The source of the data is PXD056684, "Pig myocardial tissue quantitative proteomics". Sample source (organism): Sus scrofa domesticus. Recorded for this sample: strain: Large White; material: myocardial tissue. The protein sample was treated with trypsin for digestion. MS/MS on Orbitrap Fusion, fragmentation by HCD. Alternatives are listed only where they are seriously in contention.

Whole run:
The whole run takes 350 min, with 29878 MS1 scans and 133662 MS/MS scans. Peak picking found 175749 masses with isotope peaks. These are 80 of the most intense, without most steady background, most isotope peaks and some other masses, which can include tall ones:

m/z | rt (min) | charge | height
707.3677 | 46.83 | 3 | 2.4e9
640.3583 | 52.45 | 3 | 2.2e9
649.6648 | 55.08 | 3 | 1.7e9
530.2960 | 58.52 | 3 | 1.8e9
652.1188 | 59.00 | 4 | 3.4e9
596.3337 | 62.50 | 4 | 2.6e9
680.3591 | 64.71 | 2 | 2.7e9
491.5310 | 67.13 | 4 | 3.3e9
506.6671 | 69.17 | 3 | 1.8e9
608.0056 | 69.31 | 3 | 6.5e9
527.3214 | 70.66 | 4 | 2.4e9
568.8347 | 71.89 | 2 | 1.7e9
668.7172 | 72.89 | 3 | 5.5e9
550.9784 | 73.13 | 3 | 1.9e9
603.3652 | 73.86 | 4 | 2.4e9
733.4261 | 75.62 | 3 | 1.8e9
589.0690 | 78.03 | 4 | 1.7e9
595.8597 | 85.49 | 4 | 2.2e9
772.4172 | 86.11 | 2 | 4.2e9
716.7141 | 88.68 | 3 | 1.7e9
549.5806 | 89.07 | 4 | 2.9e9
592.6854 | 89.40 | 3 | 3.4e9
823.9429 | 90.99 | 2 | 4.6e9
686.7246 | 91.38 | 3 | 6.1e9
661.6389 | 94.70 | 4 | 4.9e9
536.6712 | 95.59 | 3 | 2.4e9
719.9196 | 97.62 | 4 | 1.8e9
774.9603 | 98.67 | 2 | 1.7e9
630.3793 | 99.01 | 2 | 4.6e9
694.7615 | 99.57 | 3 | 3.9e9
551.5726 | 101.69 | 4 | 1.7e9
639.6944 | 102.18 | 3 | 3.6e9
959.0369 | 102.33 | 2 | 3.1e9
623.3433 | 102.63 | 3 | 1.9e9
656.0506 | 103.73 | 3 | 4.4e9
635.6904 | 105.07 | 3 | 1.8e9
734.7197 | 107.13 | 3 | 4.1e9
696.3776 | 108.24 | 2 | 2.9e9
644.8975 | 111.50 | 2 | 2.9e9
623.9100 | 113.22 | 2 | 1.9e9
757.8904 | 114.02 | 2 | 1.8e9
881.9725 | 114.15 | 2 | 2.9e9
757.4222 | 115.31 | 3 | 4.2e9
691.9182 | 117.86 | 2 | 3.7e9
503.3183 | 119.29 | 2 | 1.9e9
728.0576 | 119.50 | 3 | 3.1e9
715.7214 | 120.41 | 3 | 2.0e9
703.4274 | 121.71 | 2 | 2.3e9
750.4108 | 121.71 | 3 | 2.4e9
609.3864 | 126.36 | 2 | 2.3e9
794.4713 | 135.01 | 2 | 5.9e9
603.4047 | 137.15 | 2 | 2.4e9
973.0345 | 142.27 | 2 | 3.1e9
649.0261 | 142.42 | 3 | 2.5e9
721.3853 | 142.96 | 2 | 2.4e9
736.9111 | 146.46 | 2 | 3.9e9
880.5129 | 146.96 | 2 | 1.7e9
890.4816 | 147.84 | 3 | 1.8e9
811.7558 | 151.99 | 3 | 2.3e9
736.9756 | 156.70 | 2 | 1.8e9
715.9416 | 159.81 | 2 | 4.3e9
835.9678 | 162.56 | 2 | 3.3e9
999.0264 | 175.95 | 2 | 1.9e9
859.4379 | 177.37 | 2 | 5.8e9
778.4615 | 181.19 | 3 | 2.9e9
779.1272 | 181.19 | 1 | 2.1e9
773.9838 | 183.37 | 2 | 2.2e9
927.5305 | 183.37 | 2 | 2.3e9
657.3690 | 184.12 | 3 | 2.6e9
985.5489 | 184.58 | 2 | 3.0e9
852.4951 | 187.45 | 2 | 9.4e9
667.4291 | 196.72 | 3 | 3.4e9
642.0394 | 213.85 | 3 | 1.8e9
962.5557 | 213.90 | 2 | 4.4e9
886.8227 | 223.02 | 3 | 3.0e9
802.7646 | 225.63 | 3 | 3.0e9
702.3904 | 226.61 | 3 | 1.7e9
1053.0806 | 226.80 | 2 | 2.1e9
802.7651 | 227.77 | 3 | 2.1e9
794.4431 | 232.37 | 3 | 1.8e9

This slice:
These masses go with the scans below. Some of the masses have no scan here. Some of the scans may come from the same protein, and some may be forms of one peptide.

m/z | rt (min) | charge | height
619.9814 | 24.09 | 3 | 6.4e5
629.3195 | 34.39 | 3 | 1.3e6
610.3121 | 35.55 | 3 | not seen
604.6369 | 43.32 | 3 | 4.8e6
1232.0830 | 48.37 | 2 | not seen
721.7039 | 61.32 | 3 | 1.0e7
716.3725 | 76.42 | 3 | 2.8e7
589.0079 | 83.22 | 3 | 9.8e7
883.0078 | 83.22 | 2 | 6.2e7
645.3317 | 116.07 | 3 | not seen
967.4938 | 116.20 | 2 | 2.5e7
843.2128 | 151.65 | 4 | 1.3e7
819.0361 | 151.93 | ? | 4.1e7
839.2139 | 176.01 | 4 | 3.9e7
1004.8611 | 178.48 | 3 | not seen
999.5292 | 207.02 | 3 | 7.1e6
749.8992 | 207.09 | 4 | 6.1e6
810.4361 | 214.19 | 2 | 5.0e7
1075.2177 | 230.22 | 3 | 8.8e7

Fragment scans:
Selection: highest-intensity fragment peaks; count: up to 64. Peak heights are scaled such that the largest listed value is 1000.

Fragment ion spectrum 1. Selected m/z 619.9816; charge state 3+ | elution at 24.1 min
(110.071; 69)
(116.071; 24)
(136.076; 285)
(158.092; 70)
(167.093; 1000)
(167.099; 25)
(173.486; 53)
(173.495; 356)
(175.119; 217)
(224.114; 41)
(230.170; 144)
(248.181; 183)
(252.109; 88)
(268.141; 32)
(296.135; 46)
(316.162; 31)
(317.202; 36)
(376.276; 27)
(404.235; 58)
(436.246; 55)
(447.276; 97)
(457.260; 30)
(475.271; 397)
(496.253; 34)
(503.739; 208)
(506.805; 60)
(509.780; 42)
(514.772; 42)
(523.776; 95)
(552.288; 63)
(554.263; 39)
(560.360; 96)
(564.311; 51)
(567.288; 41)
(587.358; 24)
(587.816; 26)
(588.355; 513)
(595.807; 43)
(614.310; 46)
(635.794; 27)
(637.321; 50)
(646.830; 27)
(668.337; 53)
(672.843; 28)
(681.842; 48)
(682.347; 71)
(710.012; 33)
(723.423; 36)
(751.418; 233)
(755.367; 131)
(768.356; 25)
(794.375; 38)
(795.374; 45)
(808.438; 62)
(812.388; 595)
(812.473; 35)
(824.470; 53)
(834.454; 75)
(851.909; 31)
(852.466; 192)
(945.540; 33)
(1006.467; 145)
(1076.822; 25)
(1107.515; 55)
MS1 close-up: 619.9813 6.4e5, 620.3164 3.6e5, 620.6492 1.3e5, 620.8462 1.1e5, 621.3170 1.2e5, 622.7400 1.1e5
Fragment assignments: 110.071: immonium H, 136.076: immonium Y, 158.092: y1-NH3, 167.099: y3^2+, 175.119: y1, 224.114: int(H(+57.02)G-CO), 230.170: tag ion, 252.109: int(H(+57.02)G), 268.141: int(TH(+57.02)-CO), 296.135: int(TH(+57.02)), 316.162: y3-NH3, 317.202: b1, 404.235: b2, 447.276: a3, 457.260: b3-H2O, 475.271: b3, 496.253: y4, 503.739: y9^2+, 514.772: b7-H2O^2+, 523.776: b7^2+, 552.288: b8^2+, 554.263: y10^2+, 560.360: a4, 567.288: y5, 588.355: b4, 595.807: b9^2+, 614.310: precursor-NH3^3+, 635.794: y11^2+, 637.321: b10-H2O^2+, 668.337: y6, 672.843: b11-H2O^2+, 681.842: b11^2+, 682.347: b11^2+ isotope, 723.423: a5, 751.418: b5, 755.367: y7, 794.375: y8-H2O, 812.388: y8, 824.470: a6, 834.454: b6-H2O, 852.466: b6, 1006.467: y9, 1107.515: y10
Peptide: (+229.16)-SSAIYTH(+57.02)GSTAYSAR, probable
Source protein: Myomesin-1 (MYOM1, A0A5G2RCH7)

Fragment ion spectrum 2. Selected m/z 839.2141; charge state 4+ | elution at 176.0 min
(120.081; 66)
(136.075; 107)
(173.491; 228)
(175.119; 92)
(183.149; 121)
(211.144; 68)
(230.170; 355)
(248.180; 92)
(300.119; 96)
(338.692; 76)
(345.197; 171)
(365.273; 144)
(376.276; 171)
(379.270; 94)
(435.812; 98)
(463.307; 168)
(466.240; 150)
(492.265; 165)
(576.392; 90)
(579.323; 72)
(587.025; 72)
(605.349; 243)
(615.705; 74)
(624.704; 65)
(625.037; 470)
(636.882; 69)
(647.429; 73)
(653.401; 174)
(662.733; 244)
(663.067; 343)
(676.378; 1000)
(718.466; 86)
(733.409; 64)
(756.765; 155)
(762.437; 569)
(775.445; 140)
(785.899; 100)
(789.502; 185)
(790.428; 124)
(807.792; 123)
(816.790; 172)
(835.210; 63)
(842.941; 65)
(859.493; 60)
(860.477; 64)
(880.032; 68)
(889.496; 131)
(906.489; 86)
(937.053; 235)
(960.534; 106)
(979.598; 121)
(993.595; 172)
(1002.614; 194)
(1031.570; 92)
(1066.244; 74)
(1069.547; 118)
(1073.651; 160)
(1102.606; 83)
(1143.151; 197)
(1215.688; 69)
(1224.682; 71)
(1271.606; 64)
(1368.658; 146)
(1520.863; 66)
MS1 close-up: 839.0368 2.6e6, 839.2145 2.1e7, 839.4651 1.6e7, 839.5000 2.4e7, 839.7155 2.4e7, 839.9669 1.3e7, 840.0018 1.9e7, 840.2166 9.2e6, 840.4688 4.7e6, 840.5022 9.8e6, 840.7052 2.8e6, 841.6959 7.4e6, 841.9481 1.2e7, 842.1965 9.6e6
Fragment assignments: 120.081: immonium F, 136.075: immonium Y, 175.119: y1, 183.149: int(LP-CO), 211.144: int(LP), 230.170: tag ion, 300.119: int(PSD), 338.692: y6^2+, 379.270: b3^2+, 435.812: b4^2+, 466.240: y4, 579.323: y5, 587.025: b10^3+, 625.037: b11^3+, 636.882: b8^2+, 662.733: b12^3+, 663.067: b12^3+ isotope, 676.378: y6, 762.437: b15^3+, 775.445: y7, 816.790: b16^3+, 860.477: b17^3+, 880.032: b10^2+, 906.489: y8, 937.053: b11^2+, 993.595: b12^2+, 1069.547: y9, 1143.151: b15^2+, 1224.682: b16^2+, 1271.606: y11, 1368.658: y12
Peptide: (+229.16)-K(+229.16)GLLSGEEK(+229.16)ENLPSDYMVPIFSGR, confident
Source protein: Myomesin-1 (MYOM1, A0A5G2RCH7)
Likely also present: (+229.16)-DFLAGGVAAAISK(+229.16) [z=2] - 376.276: y1, 463.307: y2, 492.265: b2, 576.392: y3, 605.349: b3, 647.429: y4, 718.466: y5, 733.409: b5, 789.502: y6, 790.428: b6, 889.496: b7, 960.534: b8, 1002.614: y9, 1031.570: b9, 1073.651: y10, 1102.606: b10, 1215.688: b11

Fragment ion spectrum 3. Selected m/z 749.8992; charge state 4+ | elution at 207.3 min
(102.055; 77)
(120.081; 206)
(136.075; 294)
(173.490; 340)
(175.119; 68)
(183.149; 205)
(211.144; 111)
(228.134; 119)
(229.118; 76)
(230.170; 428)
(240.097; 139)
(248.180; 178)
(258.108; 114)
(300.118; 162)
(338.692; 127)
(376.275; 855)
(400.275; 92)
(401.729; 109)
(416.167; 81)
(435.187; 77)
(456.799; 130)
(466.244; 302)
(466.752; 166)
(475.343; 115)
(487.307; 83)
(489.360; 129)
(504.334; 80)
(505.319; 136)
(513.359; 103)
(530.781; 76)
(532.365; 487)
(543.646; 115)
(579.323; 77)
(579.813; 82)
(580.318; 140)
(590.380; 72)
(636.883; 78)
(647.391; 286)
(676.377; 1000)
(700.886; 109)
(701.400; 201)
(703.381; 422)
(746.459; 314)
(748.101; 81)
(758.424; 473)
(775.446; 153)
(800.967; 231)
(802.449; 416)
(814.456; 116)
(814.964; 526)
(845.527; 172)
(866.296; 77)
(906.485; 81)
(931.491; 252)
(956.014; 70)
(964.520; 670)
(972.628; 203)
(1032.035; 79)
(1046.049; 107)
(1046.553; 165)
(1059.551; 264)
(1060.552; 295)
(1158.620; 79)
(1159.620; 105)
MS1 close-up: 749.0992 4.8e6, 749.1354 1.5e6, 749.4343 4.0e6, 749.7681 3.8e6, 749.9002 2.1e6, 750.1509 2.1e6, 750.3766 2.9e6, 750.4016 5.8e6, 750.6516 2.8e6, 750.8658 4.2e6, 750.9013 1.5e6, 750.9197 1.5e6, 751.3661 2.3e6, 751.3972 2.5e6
Relative to scan 2, the neutral mass is about 357.26 Da lighter. The peaks in common include that scan's y1, y4, y5, y6, y6^2+, y7 and y8. Moved by the same mass, divided by the ion's charge: scan 2's b10^2+ to 701.400 (b9^2+ here), b11^2+ to 758.424 (b10^2+ here), b12^2+ to 814.964 (b11^2+ here), b15^2+ to 964.520 (b14^2+ here), b16^2+ to 1046.049 (b15^2+ here).
Fragment assignments: 102.055: immonium E, 120.081: immonium F, 136.075: immonium Y, 175.119: y1, 230.170: tag ion, 300.118: int(PSD), 338.692: y6^2+, 400.275: b2, 466.244: y4, 513.359: b3, 579.323: y5, 636.883: b8^2+, 676.377: y6, 701.400: b9^2+, 758.424: b10^2+, 775.446: y7, 814.964: b11^2+, 906.485: y8, 956.014: b14-NH3^2+, 964.520: b14^2+, 1046.049: b15^2+, 1046.553: b15^2+ isotope
Peptide: (+229.16)-GLLSGEEK(+229.16)ENLPSDYMVPIFSGR, confident
Source protein: Myomesin-1 (MYOM1, A0A5G2RCH7)

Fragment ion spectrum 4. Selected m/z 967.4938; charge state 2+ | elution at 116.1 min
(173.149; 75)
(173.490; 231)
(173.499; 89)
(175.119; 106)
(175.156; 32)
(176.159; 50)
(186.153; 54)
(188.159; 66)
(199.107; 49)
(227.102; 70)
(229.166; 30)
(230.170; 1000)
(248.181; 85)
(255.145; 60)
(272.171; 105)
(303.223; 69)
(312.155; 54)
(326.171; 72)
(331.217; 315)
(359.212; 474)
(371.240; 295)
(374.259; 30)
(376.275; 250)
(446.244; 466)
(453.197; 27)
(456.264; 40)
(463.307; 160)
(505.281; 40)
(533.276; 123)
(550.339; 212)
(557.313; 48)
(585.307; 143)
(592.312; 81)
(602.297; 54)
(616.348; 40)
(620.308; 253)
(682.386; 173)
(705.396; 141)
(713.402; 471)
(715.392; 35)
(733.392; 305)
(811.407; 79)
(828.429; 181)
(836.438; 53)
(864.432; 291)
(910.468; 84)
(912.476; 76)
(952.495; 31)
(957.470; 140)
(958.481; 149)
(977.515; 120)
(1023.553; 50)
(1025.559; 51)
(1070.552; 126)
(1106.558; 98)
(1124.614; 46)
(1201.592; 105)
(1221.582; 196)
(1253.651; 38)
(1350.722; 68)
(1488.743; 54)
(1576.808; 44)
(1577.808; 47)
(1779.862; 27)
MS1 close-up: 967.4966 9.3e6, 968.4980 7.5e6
Fragment assignments: 230.170: tag ion, 303.223: a1, 331.217: b1, 376.275: y1, 446.244: b2, 463.307: y2, 505.281: a3, 533.276: b3, 550.339: y3, 592.312: a4, 602.297: b4-H2O, 620.308: b4, 705.396: a5, 713.402: y4, 733.392: b5, 811.407: y5-NH3, 828.429: y5, 836.438: a6, 864.432: b6, 957.470: y6, 958.481: precursor-H2O^2+, 977.515: b7, 1070.552: y7, 1106.558: b8, 1201.592: y8, 1221.582: b9, 1488.743: y11
Peptide: (+229.16)-TDSSLMLEDYSSK(+229.16), confident
Source protein: Myomesin-1 (MYOM1, A0A5G2RCH7)
Likely also present: (+229.16)-EPEPEVITEPVDVPR [z=2] - 175.119: y1, 272.171: y2, 371.240: y3, 456.264: b2, 585.307: b3, 682.386: y6, 910.468: b6, 912.476: y8, 1023.553: b7, 1025.559: y9, 1253.651: b9, 1350.722: y12

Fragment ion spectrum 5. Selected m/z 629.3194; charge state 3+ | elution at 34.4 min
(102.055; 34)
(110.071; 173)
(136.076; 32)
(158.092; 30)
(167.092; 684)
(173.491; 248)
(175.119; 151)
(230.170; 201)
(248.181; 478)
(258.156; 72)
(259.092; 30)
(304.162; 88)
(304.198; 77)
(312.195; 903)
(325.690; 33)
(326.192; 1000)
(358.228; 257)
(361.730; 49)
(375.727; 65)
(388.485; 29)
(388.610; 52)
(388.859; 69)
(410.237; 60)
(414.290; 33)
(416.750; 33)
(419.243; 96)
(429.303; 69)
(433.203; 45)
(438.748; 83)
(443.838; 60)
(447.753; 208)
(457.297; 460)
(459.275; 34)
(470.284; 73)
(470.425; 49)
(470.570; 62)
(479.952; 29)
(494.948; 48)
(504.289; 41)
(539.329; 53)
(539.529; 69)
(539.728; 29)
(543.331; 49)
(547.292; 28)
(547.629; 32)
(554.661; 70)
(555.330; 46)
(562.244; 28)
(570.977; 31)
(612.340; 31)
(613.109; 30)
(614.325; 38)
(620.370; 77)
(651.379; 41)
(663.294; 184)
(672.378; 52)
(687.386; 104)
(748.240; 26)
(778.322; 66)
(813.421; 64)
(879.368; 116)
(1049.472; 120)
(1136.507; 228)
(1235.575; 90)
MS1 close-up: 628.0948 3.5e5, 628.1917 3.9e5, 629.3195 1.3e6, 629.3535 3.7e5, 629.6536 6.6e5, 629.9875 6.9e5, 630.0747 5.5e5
Fragment assignments: 102.055: immonium E, 110.071: immonium H, 158.092: y1-NH3, 175.119: y1, 230.170: tag ion, 259.092: int(EE), 304.162: y2, 326.192: b3^2+, 358.228: b1, 375.727: b4^2+, 410.237: b5-H2O^2+, 419.243: b5^2+, 429.303: a2, 433.203: y3, 438.748: b6-H2O^2+, 447.753: b6^2+, 457.297: b2, 562.244: y4, 651.379: b3, 663.294: y5, 778.322: y6, 879.368: y7, 1049.472: y9, 1136.507: y10, 1235.575: y11
Peptide: (+229.16)-QVH(+57.02)VSGITDTEEER, probable
Source protein: Myomesin-1 (MYOM1, A0A5G2RCH7)

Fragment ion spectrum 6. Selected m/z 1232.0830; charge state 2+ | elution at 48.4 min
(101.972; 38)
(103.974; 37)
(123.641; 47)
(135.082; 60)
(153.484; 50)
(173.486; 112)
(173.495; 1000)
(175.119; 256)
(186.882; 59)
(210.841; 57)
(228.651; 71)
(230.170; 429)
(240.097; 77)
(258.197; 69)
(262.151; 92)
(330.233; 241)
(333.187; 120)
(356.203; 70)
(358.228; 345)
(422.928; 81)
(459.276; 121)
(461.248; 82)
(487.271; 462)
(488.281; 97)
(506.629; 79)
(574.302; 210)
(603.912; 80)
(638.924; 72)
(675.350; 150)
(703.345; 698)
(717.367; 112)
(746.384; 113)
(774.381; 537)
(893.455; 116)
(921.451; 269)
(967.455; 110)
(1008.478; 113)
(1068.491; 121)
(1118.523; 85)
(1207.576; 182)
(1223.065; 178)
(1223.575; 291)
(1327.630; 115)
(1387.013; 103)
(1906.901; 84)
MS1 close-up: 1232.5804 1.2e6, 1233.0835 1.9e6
Fragment assignments: 175.119: y1, 230.170: tag ion, 262.151: y2, 330.233: a1, 333.187: y3, 358.228: b1, 459.276: a2, 461.248: y4, 487.271: b2, 574.302: b3, 675.350: a4, 703.345: b4, 717.367: y6, 746.384: a5, 774.381: b5, 893.455: a6, 921.451: b6, 967.455: y8, 1008.478: b7, 1118.523: b8-H2O, 1207.576: b9, 1223.065: precursor-H2O^2+, 1223.575: precursor-NH3^2+, 1327.630: y12
Peptide: (+229.16)-QESEAFSQASTTSYQQQASR, confident
Source protein: Myomesin-1 (MYOM1, A0A5G2RCH7)

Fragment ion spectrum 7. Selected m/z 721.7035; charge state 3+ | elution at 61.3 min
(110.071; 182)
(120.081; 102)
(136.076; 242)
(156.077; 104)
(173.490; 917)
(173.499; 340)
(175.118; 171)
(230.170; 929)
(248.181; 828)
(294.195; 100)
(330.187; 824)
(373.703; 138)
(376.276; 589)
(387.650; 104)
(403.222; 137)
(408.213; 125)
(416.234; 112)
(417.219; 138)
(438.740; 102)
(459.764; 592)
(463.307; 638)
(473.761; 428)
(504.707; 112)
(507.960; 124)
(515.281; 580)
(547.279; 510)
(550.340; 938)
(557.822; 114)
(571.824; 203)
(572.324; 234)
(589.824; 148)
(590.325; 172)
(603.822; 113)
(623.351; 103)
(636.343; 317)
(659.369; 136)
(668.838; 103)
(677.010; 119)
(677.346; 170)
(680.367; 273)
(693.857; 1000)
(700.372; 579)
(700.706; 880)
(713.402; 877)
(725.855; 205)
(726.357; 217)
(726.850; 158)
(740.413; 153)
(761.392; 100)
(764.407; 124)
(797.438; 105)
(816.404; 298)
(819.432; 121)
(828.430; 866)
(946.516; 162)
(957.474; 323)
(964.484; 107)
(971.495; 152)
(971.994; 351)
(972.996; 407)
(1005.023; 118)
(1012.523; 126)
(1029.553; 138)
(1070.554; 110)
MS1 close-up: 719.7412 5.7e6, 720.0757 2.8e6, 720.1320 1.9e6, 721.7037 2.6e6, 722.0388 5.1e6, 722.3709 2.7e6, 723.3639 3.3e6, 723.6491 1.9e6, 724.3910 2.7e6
Compared with scan 4, the neutral mass is about 229.12 Da heavier. Shared peaks include scan 4's y1, y2, y3, y4, y5, y6 and y7.
Fragment assignments: 136.076: immonium Y, 230.170: tag ion, 330.187: b4^2+, 373.703: b5^2+, 376.276: y1, 408.213: b6-H2O^2+, 417.219: b6^2+, 463.307: y2, 473.761: b7^2+, 547.279: b8^2+, 550.340: y3, 603.822: b9^2+, 659.369: b4, 700.372: precursor-CH4SO^3+, 700.706: precursor-CH4SO^3+ isotope, 713.402: y4, 725.855: b11^2+, 726.357: b11^2+ isotope, 816.404: b6-NH3, 828.430: y5, 946.516: b7, 957.474: y6, 1029.553: b8-CH4SO, 1070.554: y7
Peptide: (+229.16)-GRTDSSLM(+15.99)LEDYSSK(+229.16), confident
Source protein: Myomesin-1 (MYOM1, A0A5G2RCH7)

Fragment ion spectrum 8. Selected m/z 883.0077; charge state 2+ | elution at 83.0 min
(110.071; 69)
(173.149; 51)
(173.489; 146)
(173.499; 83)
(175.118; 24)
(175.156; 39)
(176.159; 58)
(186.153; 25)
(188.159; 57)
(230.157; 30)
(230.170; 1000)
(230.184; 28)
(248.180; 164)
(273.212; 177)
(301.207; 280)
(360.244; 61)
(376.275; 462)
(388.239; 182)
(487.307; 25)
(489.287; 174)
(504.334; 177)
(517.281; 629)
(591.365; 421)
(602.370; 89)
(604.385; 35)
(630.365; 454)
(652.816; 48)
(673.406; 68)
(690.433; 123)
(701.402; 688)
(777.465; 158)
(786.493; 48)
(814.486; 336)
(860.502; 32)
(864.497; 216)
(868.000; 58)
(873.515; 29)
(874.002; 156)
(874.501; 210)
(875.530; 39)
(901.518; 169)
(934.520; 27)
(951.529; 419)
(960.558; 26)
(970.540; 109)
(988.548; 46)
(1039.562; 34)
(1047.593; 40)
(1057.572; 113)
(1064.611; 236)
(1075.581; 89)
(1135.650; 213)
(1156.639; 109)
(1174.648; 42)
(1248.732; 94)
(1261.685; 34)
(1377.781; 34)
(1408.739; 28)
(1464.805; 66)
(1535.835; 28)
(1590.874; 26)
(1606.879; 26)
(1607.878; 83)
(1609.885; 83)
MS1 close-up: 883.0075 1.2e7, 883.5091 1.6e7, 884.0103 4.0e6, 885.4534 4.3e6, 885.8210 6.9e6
Fragment assignments: 230.170: tag ion, 273.212: a1, 301.207: b1, 360.244: a2, 376.275: y1, 388.239: b2, 487.307: y2-NH3, 489.287: a3, 504.334: y2, 517.281: b3, 591.365: y3, 602.370: a4, 630.365: b4, 673.406: y4-NH3, 690.433: y4, 701.402: b5, 777.465: y5, 786.493: a6, 814.486: b6, 864.497: y6, 874.002: precursor-H2O^2+, 874.501: precursor-NH3^2+, 901.518: b7, 951.529: y7, 960.558: a8, 970.540: b8-H2O, 988.548: b8, 1047.593: y8-NH3, 1057.572: b9-H2O, 1064.611: y8, 1075.581: b9, 1135.650: y9, 1156.639: b10-H2O, 1174.648: b10, 1248.732: y10, 1261.685: b11, 1377.781: y11, 1464.805: y12
Peptide: (+229.16)-ASELALSSSVSQK(+229.16), confident
Source protein: Myomesin-1 (MYOM1, A0A5G2RCH7)

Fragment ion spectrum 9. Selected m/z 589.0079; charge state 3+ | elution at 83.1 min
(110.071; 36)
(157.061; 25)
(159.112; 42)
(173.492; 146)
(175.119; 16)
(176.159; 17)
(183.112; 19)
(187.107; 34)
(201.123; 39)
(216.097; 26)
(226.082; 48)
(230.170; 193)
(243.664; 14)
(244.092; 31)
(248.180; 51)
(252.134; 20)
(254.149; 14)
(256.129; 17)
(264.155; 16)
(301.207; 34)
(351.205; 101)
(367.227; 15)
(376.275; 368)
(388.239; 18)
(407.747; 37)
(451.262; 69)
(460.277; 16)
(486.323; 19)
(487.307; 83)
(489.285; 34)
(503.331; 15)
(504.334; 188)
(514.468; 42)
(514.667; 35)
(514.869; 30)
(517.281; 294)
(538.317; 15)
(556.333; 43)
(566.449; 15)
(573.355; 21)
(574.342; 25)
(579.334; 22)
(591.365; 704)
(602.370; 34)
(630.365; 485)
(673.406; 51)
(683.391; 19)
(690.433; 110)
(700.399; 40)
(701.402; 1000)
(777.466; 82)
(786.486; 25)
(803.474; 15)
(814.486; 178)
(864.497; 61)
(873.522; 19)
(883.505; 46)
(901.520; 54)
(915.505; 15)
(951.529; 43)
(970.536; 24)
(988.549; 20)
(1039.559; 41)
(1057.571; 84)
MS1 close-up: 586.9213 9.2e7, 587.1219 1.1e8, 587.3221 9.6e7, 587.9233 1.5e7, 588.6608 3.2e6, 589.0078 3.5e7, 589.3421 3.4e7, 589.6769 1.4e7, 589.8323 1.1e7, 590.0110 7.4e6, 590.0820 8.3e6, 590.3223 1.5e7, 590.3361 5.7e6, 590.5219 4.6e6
Same neutral mass as scan 8, in a different charge state and at about the same time. Recurring here: scan 8's b8, y1, y2, y3, y4, y5, y6 and y7.
Fragment assignments: 159.112: int(SV-CO), 183.112: int(LS-H2O), 187.107: int(SV), 201.123: int(LS), 216.097: int(SQ), 230.170: tag ion, 301.207: b1, 376.275: y1, 388.239: b2, 486.323: y2-H2O, 487.307: y2-NH3, 489.285: a3, 504.334: y2, 517.281: b3, 573.355: y3-H2O, 574.342: y3-NH3, 591.365: y3, 602.370: a4, 630.365: b4, 673.406: y4-NH3, 683.391: b5-H2O, 690.433: y4, 701.402: b5, 777.466: y5, 786.486: a6, 814.486: b6, 864.497: y6, 873.522: a7, 883.505: b7-H2O, 901.520: b7, 951.529: y7, 970.536: b8-H2O, 988.549: b8, 1057.571: b9-H2O
Peptide: (+229.16)-ASELALSSSVSQK(+229.16), confident
Source protein: Myomesin-1 (MYOM1, A0A5G2RCH7)

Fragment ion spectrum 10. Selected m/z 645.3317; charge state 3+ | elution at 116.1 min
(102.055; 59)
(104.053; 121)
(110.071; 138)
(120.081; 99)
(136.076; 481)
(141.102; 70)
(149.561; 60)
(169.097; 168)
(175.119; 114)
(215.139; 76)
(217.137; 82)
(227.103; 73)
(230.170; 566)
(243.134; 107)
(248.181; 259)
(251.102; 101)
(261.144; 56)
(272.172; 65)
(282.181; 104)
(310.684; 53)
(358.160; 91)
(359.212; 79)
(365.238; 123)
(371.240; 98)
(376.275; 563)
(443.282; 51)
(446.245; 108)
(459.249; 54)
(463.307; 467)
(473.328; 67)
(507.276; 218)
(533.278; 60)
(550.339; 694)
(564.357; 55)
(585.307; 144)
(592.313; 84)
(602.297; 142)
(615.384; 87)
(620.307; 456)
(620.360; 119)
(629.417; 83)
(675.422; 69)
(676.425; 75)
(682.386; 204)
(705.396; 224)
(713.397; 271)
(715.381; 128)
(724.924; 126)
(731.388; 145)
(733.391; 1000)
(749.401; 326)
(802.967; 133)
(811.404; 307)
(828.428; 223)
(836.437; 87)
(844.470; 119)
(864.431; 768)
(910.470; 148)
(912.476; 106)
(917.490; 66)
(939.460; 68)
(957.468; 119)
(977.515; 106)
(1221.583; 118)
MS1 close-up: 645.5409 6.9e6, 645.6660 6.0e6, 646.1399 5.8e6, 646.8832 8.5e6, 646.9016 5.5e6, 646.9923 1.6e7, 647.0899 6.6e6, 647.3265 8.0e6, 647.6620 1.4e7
The same neutral mass as scan 4, at another charge and at about the same time. Shared peaks include scan 4's b7, b9, y1, y2, y3, y4, y5 and y6.
Fragment assignments: 102.055: immonium E, 104.053: immonium M, 136.076: immonium Y, 215.139: int(LE-CO), 230.170: tag ion, 243.134: int(LE), 251.102: int(YS), 358.160: int(LED), 376.275: y1, 446.245: b2, 463.307: y2, 533.278: b3, 550.339: y3, 592.313: a4, 602.297: b4-H2O, 620.307: b4, 705.396: a5, 713.397: y4, 715.381: b5-H2O, 733.391: b5, 811.404: y5-NH3, 828.428: y5, 836.437: a6, 864.431: b6, 939.460: y6-H2O, 957.468: y6, 977.515: b7, 1221.583: b9
Peptide: (+229.16)-TDSSLMLEDYSSK(+229.16), confident
Source protein: Myomesin-1 (MYOM1, A0A5G2RCH7)

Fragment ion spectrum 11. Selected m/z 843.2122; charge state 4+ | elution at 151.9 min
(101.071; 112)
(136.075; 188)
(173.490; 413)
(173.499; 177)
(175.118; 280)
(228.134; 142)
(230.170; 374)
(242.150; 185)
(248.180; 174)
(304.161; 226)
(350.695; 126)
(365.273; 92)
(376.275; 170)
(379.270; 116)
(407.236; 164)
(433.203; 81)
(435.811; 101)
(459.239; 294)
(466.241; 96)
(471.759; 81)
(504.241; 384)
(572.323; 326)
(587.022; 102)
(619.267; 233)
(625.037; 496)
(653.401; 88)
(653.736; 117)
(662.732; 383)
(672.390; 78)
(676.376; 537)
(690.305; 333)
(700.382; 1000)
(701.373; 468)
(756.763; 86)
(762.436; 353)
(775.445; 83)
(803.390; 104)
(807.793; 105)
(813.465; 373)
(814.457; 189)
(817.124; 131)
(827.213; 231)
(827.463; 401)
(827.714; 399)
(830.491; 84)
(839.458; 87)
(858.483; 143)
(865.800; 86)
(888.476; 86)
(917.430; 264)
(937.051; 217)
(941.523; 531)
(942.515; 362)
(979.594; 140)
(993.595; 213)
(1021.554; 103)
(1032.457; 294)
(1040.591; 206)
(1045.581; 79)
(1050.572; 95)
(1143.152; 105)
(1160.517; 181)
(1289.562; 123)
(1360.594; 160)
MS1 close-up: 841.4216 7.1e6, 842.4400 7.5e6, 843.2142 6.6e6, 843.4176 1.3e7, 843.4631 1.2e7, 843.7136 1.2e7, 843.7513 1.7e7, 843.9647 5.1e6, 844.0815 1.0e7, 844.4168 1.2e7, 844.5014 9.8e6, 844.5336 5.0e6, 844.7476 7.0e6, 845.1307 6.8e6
Compared with scan 2, this peptide measures about 15.99 Da heavier. The peaks in common include scan 2's b12^2+, b12^3+, b15^2+, b15^3+, y1, y4, y6 and y7. Shifted by that mass, divided by the ion's charge: scan 2's b17^3+ to 865.800.
Fragment assignments: 136.075: immonium Y, 175.118: y1, 230.170: tag ion, 379.270: b3^2+, 435.811: b4^2+, 466.241: y4, 587.022: b10^3+, 625.037: b11^3+, 662.732: b12^3+, 676.376: y6, 762.436: b15^3+, 775.445: y7, 827.213: precursor-CH4SO^4+, 827.463: precursor-CH4SO^4+ isotope, 827.714: precursor-CH4SO^4+ 2nd isotope, 858.483: y8-CH4SO, 865.800: b17^3+, 937.051: b11^2+, 993.595: b12^2+, 1143.152: b15^2+
Peptide: (+229.16)-K(+229.16)GLLSGEEK(+229.16)ENLPSDYM(+15.99)VPIFSGR, probable
Source protein: Myomesin-1 (MYOM1, A0A5G2RCH7)
Likely also present: (+229.16)-NDLQLQVQAEQDNLADAEER [z=3] - 304.161: y2, 433.203: y3, 459.239: b2, 504.241: y4, 572.323: b3, 619.267: y5, 690.305: y6, 700.382: b4, 803.390: y7, 813.465: b5, 917.430: y8, 941.523: b6, 1032.457: y9, 1040.591: b7, 1160.517: y10, 1289.562: y11, 1360.594: y12

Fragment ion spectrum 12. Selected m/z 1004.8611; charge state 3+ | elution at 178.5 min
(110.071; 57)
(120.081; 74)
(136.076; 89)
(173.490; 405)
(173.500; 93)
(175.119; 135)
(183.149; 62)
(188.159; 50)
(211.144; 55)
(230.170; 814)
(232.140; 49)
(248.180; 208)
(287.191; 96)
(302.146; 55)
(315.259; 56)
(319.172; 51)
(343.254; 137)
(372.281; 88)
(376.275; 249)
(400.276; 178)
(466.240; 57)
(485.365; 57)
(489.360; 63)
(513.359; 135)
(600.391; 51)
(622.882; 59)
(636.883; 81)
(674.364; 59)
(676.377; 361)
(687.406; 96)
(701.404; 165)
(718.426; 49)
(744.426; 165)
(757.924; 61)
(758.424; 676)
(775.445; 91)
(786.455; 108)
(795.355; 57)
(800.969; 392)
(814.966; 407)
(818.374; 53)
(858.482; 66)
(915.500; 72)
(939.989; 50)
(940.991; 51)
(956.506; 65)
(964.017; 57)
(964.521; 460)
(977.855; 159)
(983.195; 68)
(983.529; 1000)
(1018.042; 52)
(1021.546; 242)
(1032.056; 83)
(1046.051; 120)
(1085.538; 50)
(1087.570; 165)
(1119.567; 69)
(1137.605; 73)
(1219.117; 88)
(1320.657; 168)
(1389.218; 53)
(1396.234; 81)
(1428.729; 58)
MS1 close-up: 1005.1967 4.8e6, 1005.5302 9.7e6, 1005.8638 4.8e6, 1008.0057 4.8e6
Compared with scan 3, this peptide measures about 15.99 Da heavier. Shared peaks include scan 3's b10^2+, b11^2+, b14^2+, b15^2+, y1, y4, y6 and y7.
Fragment assignments: 120.081: immonium F, 136.076: immonium Y, 175.119: y1, 230.170: tag ion, 232.140: y2, 287.191: b1, 302.146: y3-NH3, 319.172: y3, 372.281: a2, 400.276: b2, 466.240: y4, 485.365: a3, 513.359: b3, 600.391: b4, 636.883: b8^2+, 676.377: y6, 701.404: b9^2+, 758.424: b10^2+, 775.445: y7, 786.455: b6, 814.966: b11^2+, 858.482: y8-CH4SO, 915.500: b7, 964.521: b14^2+, 983.529: precursor-CH4SO^3+, 1021.546: y9-CH4SO, 1046.051: b15^2+, 1085.538: y9, 1119.567: b16^2+, 1320.657: y12-CH4SO
Peptide: (+229.16)-GLLSGEEK(+229.16)ENLPSDYM(+15.99)VPIFSGR, confident
Source protein: Myomesin-1 (MYOM1, A0A5G2RCH7)

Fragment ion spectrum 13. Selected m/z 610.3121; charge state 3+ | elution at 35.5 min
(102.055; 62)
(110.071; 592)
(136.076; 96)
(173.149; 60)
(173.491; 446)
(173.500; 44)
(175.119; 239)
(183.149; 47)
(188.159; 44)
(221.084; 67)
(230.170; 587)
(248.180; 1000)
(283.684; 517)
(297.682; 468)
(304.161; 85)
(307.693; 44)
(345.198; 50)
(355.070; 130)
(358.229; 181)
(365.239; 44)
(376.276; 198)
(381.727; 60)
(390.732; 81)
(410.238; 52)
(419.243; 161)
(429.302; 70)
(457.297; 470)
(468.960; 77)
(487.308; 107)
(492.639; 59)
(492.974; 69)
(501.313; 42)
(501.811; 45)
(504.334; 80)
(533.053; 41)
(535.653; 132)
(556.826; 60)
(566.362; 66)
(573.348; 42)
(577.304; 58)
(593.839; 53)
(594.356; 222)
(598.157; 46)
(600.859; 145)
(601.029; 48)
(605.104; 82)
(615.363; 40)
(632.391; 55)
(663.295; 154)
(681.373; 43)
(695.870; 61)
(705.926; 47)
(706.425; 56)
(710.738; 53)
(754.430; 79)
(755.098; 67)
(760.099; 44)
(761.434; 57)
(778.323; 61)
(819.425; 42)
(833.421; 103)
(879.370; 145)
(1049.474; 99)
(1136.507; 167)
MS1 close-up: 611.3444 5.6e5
Compared with scan 5, this peptide measures about 57.02 Da lighter. The peaks in common include that scan's b2, y1, y2, y5, y6, y7, y9 and y10. Shifted by that mass, divided by the ion's charge: that scan's b3 to 594.356, b3^2+ to 297.682, b5^2+ to 390.732, b6^2+ to 419.243.
Fragment assignments: 102.055: immonium E, 110.071: immonium H, 175.119: y1, 230.170: tag ion, 297.682: b3^2+, 304.161: y2, 358.229: b1, 381.727: b5-H2O^2+, 390.732: b5^2+, 410.238: b6-H2O^2+, 419.243: b6^2+, 429.302: a2, 457.297: b2, 566.362: a3, 594.356: b3, 663.295: y5, 778.323: y6, 879.370: y7, 1049.474: y9, 1136.507: y10
Peptide: (+229.16)-QVHVSGITDTEEER, confident
Source protein: Myomesin-1 (MYOM1, A0A5G2RCH7)

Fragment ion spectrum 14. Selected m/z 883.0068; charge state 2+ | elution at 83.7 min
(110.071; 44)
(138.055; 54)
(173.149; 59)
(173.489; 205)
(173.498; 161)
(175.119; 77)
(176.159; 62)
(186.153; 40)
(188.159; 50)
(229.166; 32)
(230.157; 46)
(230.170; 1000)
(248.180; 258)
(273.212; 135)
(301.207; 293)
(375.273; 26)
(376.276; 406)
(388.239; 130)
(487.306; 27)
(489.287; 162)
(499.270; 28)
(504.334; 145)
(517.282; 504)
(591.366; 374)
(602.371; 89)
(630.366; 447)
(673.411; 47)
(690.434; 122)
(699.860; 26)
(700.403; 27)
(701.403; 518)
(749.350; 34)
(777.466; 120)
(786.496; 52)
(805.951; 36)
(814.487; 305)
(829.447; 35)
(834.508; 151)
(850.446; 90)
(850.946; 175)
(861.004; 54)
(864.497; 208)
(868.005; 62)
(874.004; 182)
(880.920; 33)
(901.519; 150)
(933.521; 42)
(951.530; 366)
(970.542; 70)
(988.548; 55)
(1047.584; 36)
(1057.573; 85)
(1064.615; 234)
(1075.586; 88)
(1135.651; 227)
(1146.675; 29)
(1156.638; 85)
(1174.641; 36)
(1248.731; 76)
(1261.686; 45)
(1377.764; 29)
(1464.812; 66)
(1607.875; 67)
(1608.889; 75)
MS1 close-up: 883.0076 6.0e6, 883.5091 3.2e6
The same precursor as scan 8. Shared peaks include scan 8's y4, y5, y6, y7, y8, y9, y10 and y12.
Fragment assignments: 230.170: tag ion, 273.212: a1, 301.207: b1, 376.276: y1, 388.239: b2, 487.306: y2-NH3, 489.287: a3, 499.270: b3-H2O, 504.334: y2, 517.282: b3, 591.366: y3, 602.371: a4, 630.366: b4, 673.411: y4-NH3, 690.434: y4, 701.403: b5, 777.466: y5, 786.496: a6, 814.487: b6, 864.497: y6, 874.004: precursor-H2O^2+, 901.519: b7, 933.521: y7-H2O, 951.530: y7, 970.542: b8-H2O, 988.548: b8, 1047.584: y8-NH3, 1057.573: b9-H2O, 1064.615: y8, 1075.586: b9, 1135.651: y9, 1156.638: b10-H2O, 1174.641: b10, 1248.731: y10, 1261.686: b11, 1464.812: y12
Peptide: (+229.16)-ASELALSSSVSQK(+229.16), confident
Source protein: Myomesin-1 (MYOM1, A0A5G2RCH7)

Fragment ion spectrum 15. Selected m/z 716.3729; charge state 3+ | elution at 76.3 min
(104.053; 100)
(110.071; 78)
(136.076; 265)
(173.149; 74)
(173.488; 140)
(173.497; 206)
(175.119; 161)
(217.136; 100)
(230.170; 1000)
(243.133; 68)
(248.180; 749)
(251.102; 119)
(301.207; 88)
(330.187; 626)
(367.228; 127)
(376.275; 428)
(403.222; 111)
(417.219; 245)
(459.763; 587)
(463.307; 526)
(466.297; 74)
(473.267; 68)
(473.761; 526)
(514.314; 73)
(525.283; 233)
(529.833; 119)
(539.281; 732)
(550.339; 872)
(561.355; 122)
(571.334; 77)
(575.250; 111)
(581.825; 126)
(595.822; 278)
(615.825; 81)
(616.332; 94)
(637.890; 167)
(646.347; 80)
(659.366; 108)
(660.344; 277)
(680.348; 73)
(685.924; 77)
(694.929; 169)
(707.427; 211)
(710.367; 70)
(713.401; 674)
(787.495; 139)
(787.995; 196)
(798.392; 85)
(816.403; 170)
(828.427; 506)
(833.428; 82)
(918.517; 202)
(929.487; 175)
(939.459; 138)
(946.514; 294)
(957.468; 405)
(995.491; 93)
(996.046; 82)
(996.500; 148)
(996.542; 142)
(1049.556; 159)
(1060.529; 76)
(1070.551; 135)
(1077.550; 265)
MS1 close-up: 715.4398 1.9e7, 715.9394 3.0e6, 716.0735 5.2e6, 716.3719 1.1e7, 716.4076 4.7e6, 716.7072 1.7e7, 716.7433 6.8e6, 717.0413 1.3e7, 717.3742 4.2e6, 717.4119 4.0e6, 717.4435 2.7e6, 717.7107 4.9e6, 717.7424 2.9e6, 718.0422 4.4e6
Compared with scan 7, this peptide measures about 15.99 Da lighter. The peaks in common include scan 7's b7^2+, y1, y2, y3, y4, y5, y6 and y7. Moved by the same mass, divided by the ion's charge: scan 7's b8^2+ to 539.281, b9^2+ to 595.822.
Fragment assignments: 104.053: immonium M, 136.076: immonium Y, 230.170: tag ion, 243.133: int(LE), 251.102: int(YS), 330.187: b4^2+, 376.275: y1, 417.219: b6^2+, 463.307: y2, 473.761: b7^2+, 539.281: b8^2+, 550.339: y3, 595.822: b9^2+, 659.366: b4, 660.344: b10^2+, 710.367: precursor-H2O^3+, 713.401: y4, 816.403: b6-NH3, 828.427: y5, 833.428: b6, 918.517: a7, 929.487: b7-NH3, 939.459: y6-H2O, 946.514: b7, 957.468: y6, 1049.556: a8, 1060.529: b8-NH3, 1070.551: y7, 1077.550: b8
Peptide: (+229.16)-GRTDSSLMLEDYSSK(+229.16), confident
Source protein: Myomesin-1 (MYOM1, A0A5G2RCH7)

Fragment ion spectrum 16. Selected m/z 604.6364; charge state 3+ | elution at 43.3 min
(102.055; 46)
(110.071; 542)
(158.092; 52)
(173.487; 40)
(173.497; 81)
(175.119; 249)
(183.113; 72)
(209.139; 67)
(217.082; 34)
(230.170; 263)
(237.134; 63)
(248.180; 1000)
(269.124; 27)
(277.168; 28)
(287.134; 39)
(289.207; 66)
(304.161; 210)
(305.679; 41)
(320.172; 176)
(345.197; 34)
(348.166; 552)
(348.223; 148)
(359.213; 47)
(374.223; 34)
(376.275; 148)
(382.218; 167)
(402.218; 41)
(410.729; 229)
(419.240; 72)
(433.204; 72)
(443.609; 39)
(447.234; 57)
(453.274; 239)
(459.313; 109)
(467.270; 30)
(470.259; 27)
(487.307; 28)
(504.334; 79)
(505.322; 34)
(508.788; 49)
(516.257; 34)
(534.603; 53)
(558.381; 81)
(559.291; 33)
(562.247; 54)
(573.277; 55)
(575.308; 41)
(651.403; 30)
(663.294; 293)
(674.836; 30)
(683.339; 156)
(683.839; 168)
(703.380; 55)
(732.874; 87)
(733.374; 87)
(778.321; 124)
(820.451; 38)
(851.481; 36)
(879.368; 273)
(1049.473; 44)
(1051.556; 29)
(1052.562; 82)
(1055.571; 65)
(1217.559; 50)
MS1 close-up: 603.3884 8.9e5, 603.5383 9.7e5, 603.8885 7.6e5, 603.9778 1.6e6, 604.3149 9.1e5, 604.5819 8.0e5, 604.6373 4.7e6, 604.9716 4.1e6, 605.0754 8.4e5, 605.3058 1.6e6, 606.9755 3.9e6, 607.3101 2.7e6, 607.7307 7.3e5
Compared with scan 13, the neutral mass is about 17.03 Da lighter. Shared peaks include scan 13's y1, y2, y5, y6, y7 and y9. Shifted by that mass, divided by the ion's charge: that scan's b5^2+ to 382.218, b6^2+ to 410.729.
Fragment assignments: 102.055: immonium E, 110.071: immonium H, 158.092: y1-NH3, 175.119: y1, 230.170: tag ion, 287.134: y2-NH3, 304.161: y2, 382.218: b5^2+, 402.218: b6-NH3^2+, 410.729: b6^2+, 433.204: y3, 467.270: b7^2+, 508.788: b8-H2O^2+, 562.247: y4, 575.308: b9^2+, 663.294: y5, 778.321: y6, 820.451: b6, 879.368: y7, 1049.473: y9, 1217.559: y11-H2O
Peptide: (+229.16)-Q(-17.03)VHVSGITDTEEER, likely
Source protein: Myomesin-1 (MYOM1, A0A5G2RCH7), if the peptide is right

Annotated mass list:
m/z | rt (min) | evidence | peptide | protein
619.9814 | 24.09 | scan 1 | (+229.16)-SSAIYTH(+57.02)GSTAYSAR | MYOM1
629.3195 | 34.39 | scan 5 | (+229.16)-QVH(+57.02)VSGITDTEEER | MYOM1
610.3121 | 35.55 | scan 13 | (+229.16)-QVHVSGITDTEEER | MYOM1
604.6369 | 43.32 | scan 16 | (+229.16)-Q(-17.03)VHVSGITDTEEER (uncertain) | MYOM1, if the peptide is right
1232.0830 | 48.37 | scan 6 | (+229.16)-QESEAFSQASTTSYQQQASR | MYOM1
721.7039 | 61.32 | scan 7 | (+229.16)-GRTDSSLM(+15.99)LEDYSSK(+229.16) | MYOM1
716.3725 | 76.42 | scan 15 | (+229.16)-GRTDSSLMLEDYSSK(+229.16) | MYOM1
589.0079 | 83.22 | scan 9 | (+229.16)-ASELALSSSVSQK(+229.16) | MYOM1
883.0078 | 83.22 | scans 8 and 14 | (+229.16)-ASELALSSSVSQK(+229.16) | MYOM1
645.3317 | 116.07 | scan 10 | (+229.16)-TDSSLMLEDYSSK(+229.16) | MYOM1
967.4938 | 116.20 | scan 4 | (+229.16)-TDSSLMLEDYSSK(+229.16) | MYOM1
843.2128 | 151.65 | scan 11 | (+229.16)-K(+229.16)GLLSGEEK(+229.16)ENLPSDYM(+15.99)VPIFSGR | MYOM1
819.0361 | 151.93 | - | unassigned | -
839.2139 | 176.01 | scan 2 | (+229.16)-K(+229.16)GLLSGEEK(+229.16)ENLPSDYMVPIFSGR | MYOM1
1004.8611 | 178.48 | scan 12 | (+229.16)-GLLSGEEK(+229.16)ENLPSDYM(+15.99)VPIFSGR | MYOM1
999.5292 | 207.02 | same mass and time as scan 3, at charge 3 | (+229.16)-GLLSGEEK(+229.16)ENLPSDYMVPIFSGR | MYOM1
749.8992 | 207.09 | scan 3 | (+229.16)-GLLSGEEK(+229.16)ENLPSDYMVPIFSGR | MYOM1
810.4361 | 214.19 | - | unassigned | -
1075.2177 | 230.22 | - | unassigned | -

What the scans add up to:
- Scans 1, 2, 3, 4, 5, 6, 7, 8, 9, 10, 11, 12, 13, 14 and 15: 8 peptides of Myomesin-1 (MYOM1, A0A5G2RCH7). These scans cover residues 36-50, 57-89, 101-115 and 125-162 of its 1559 residues. Scan 16 may belong here too.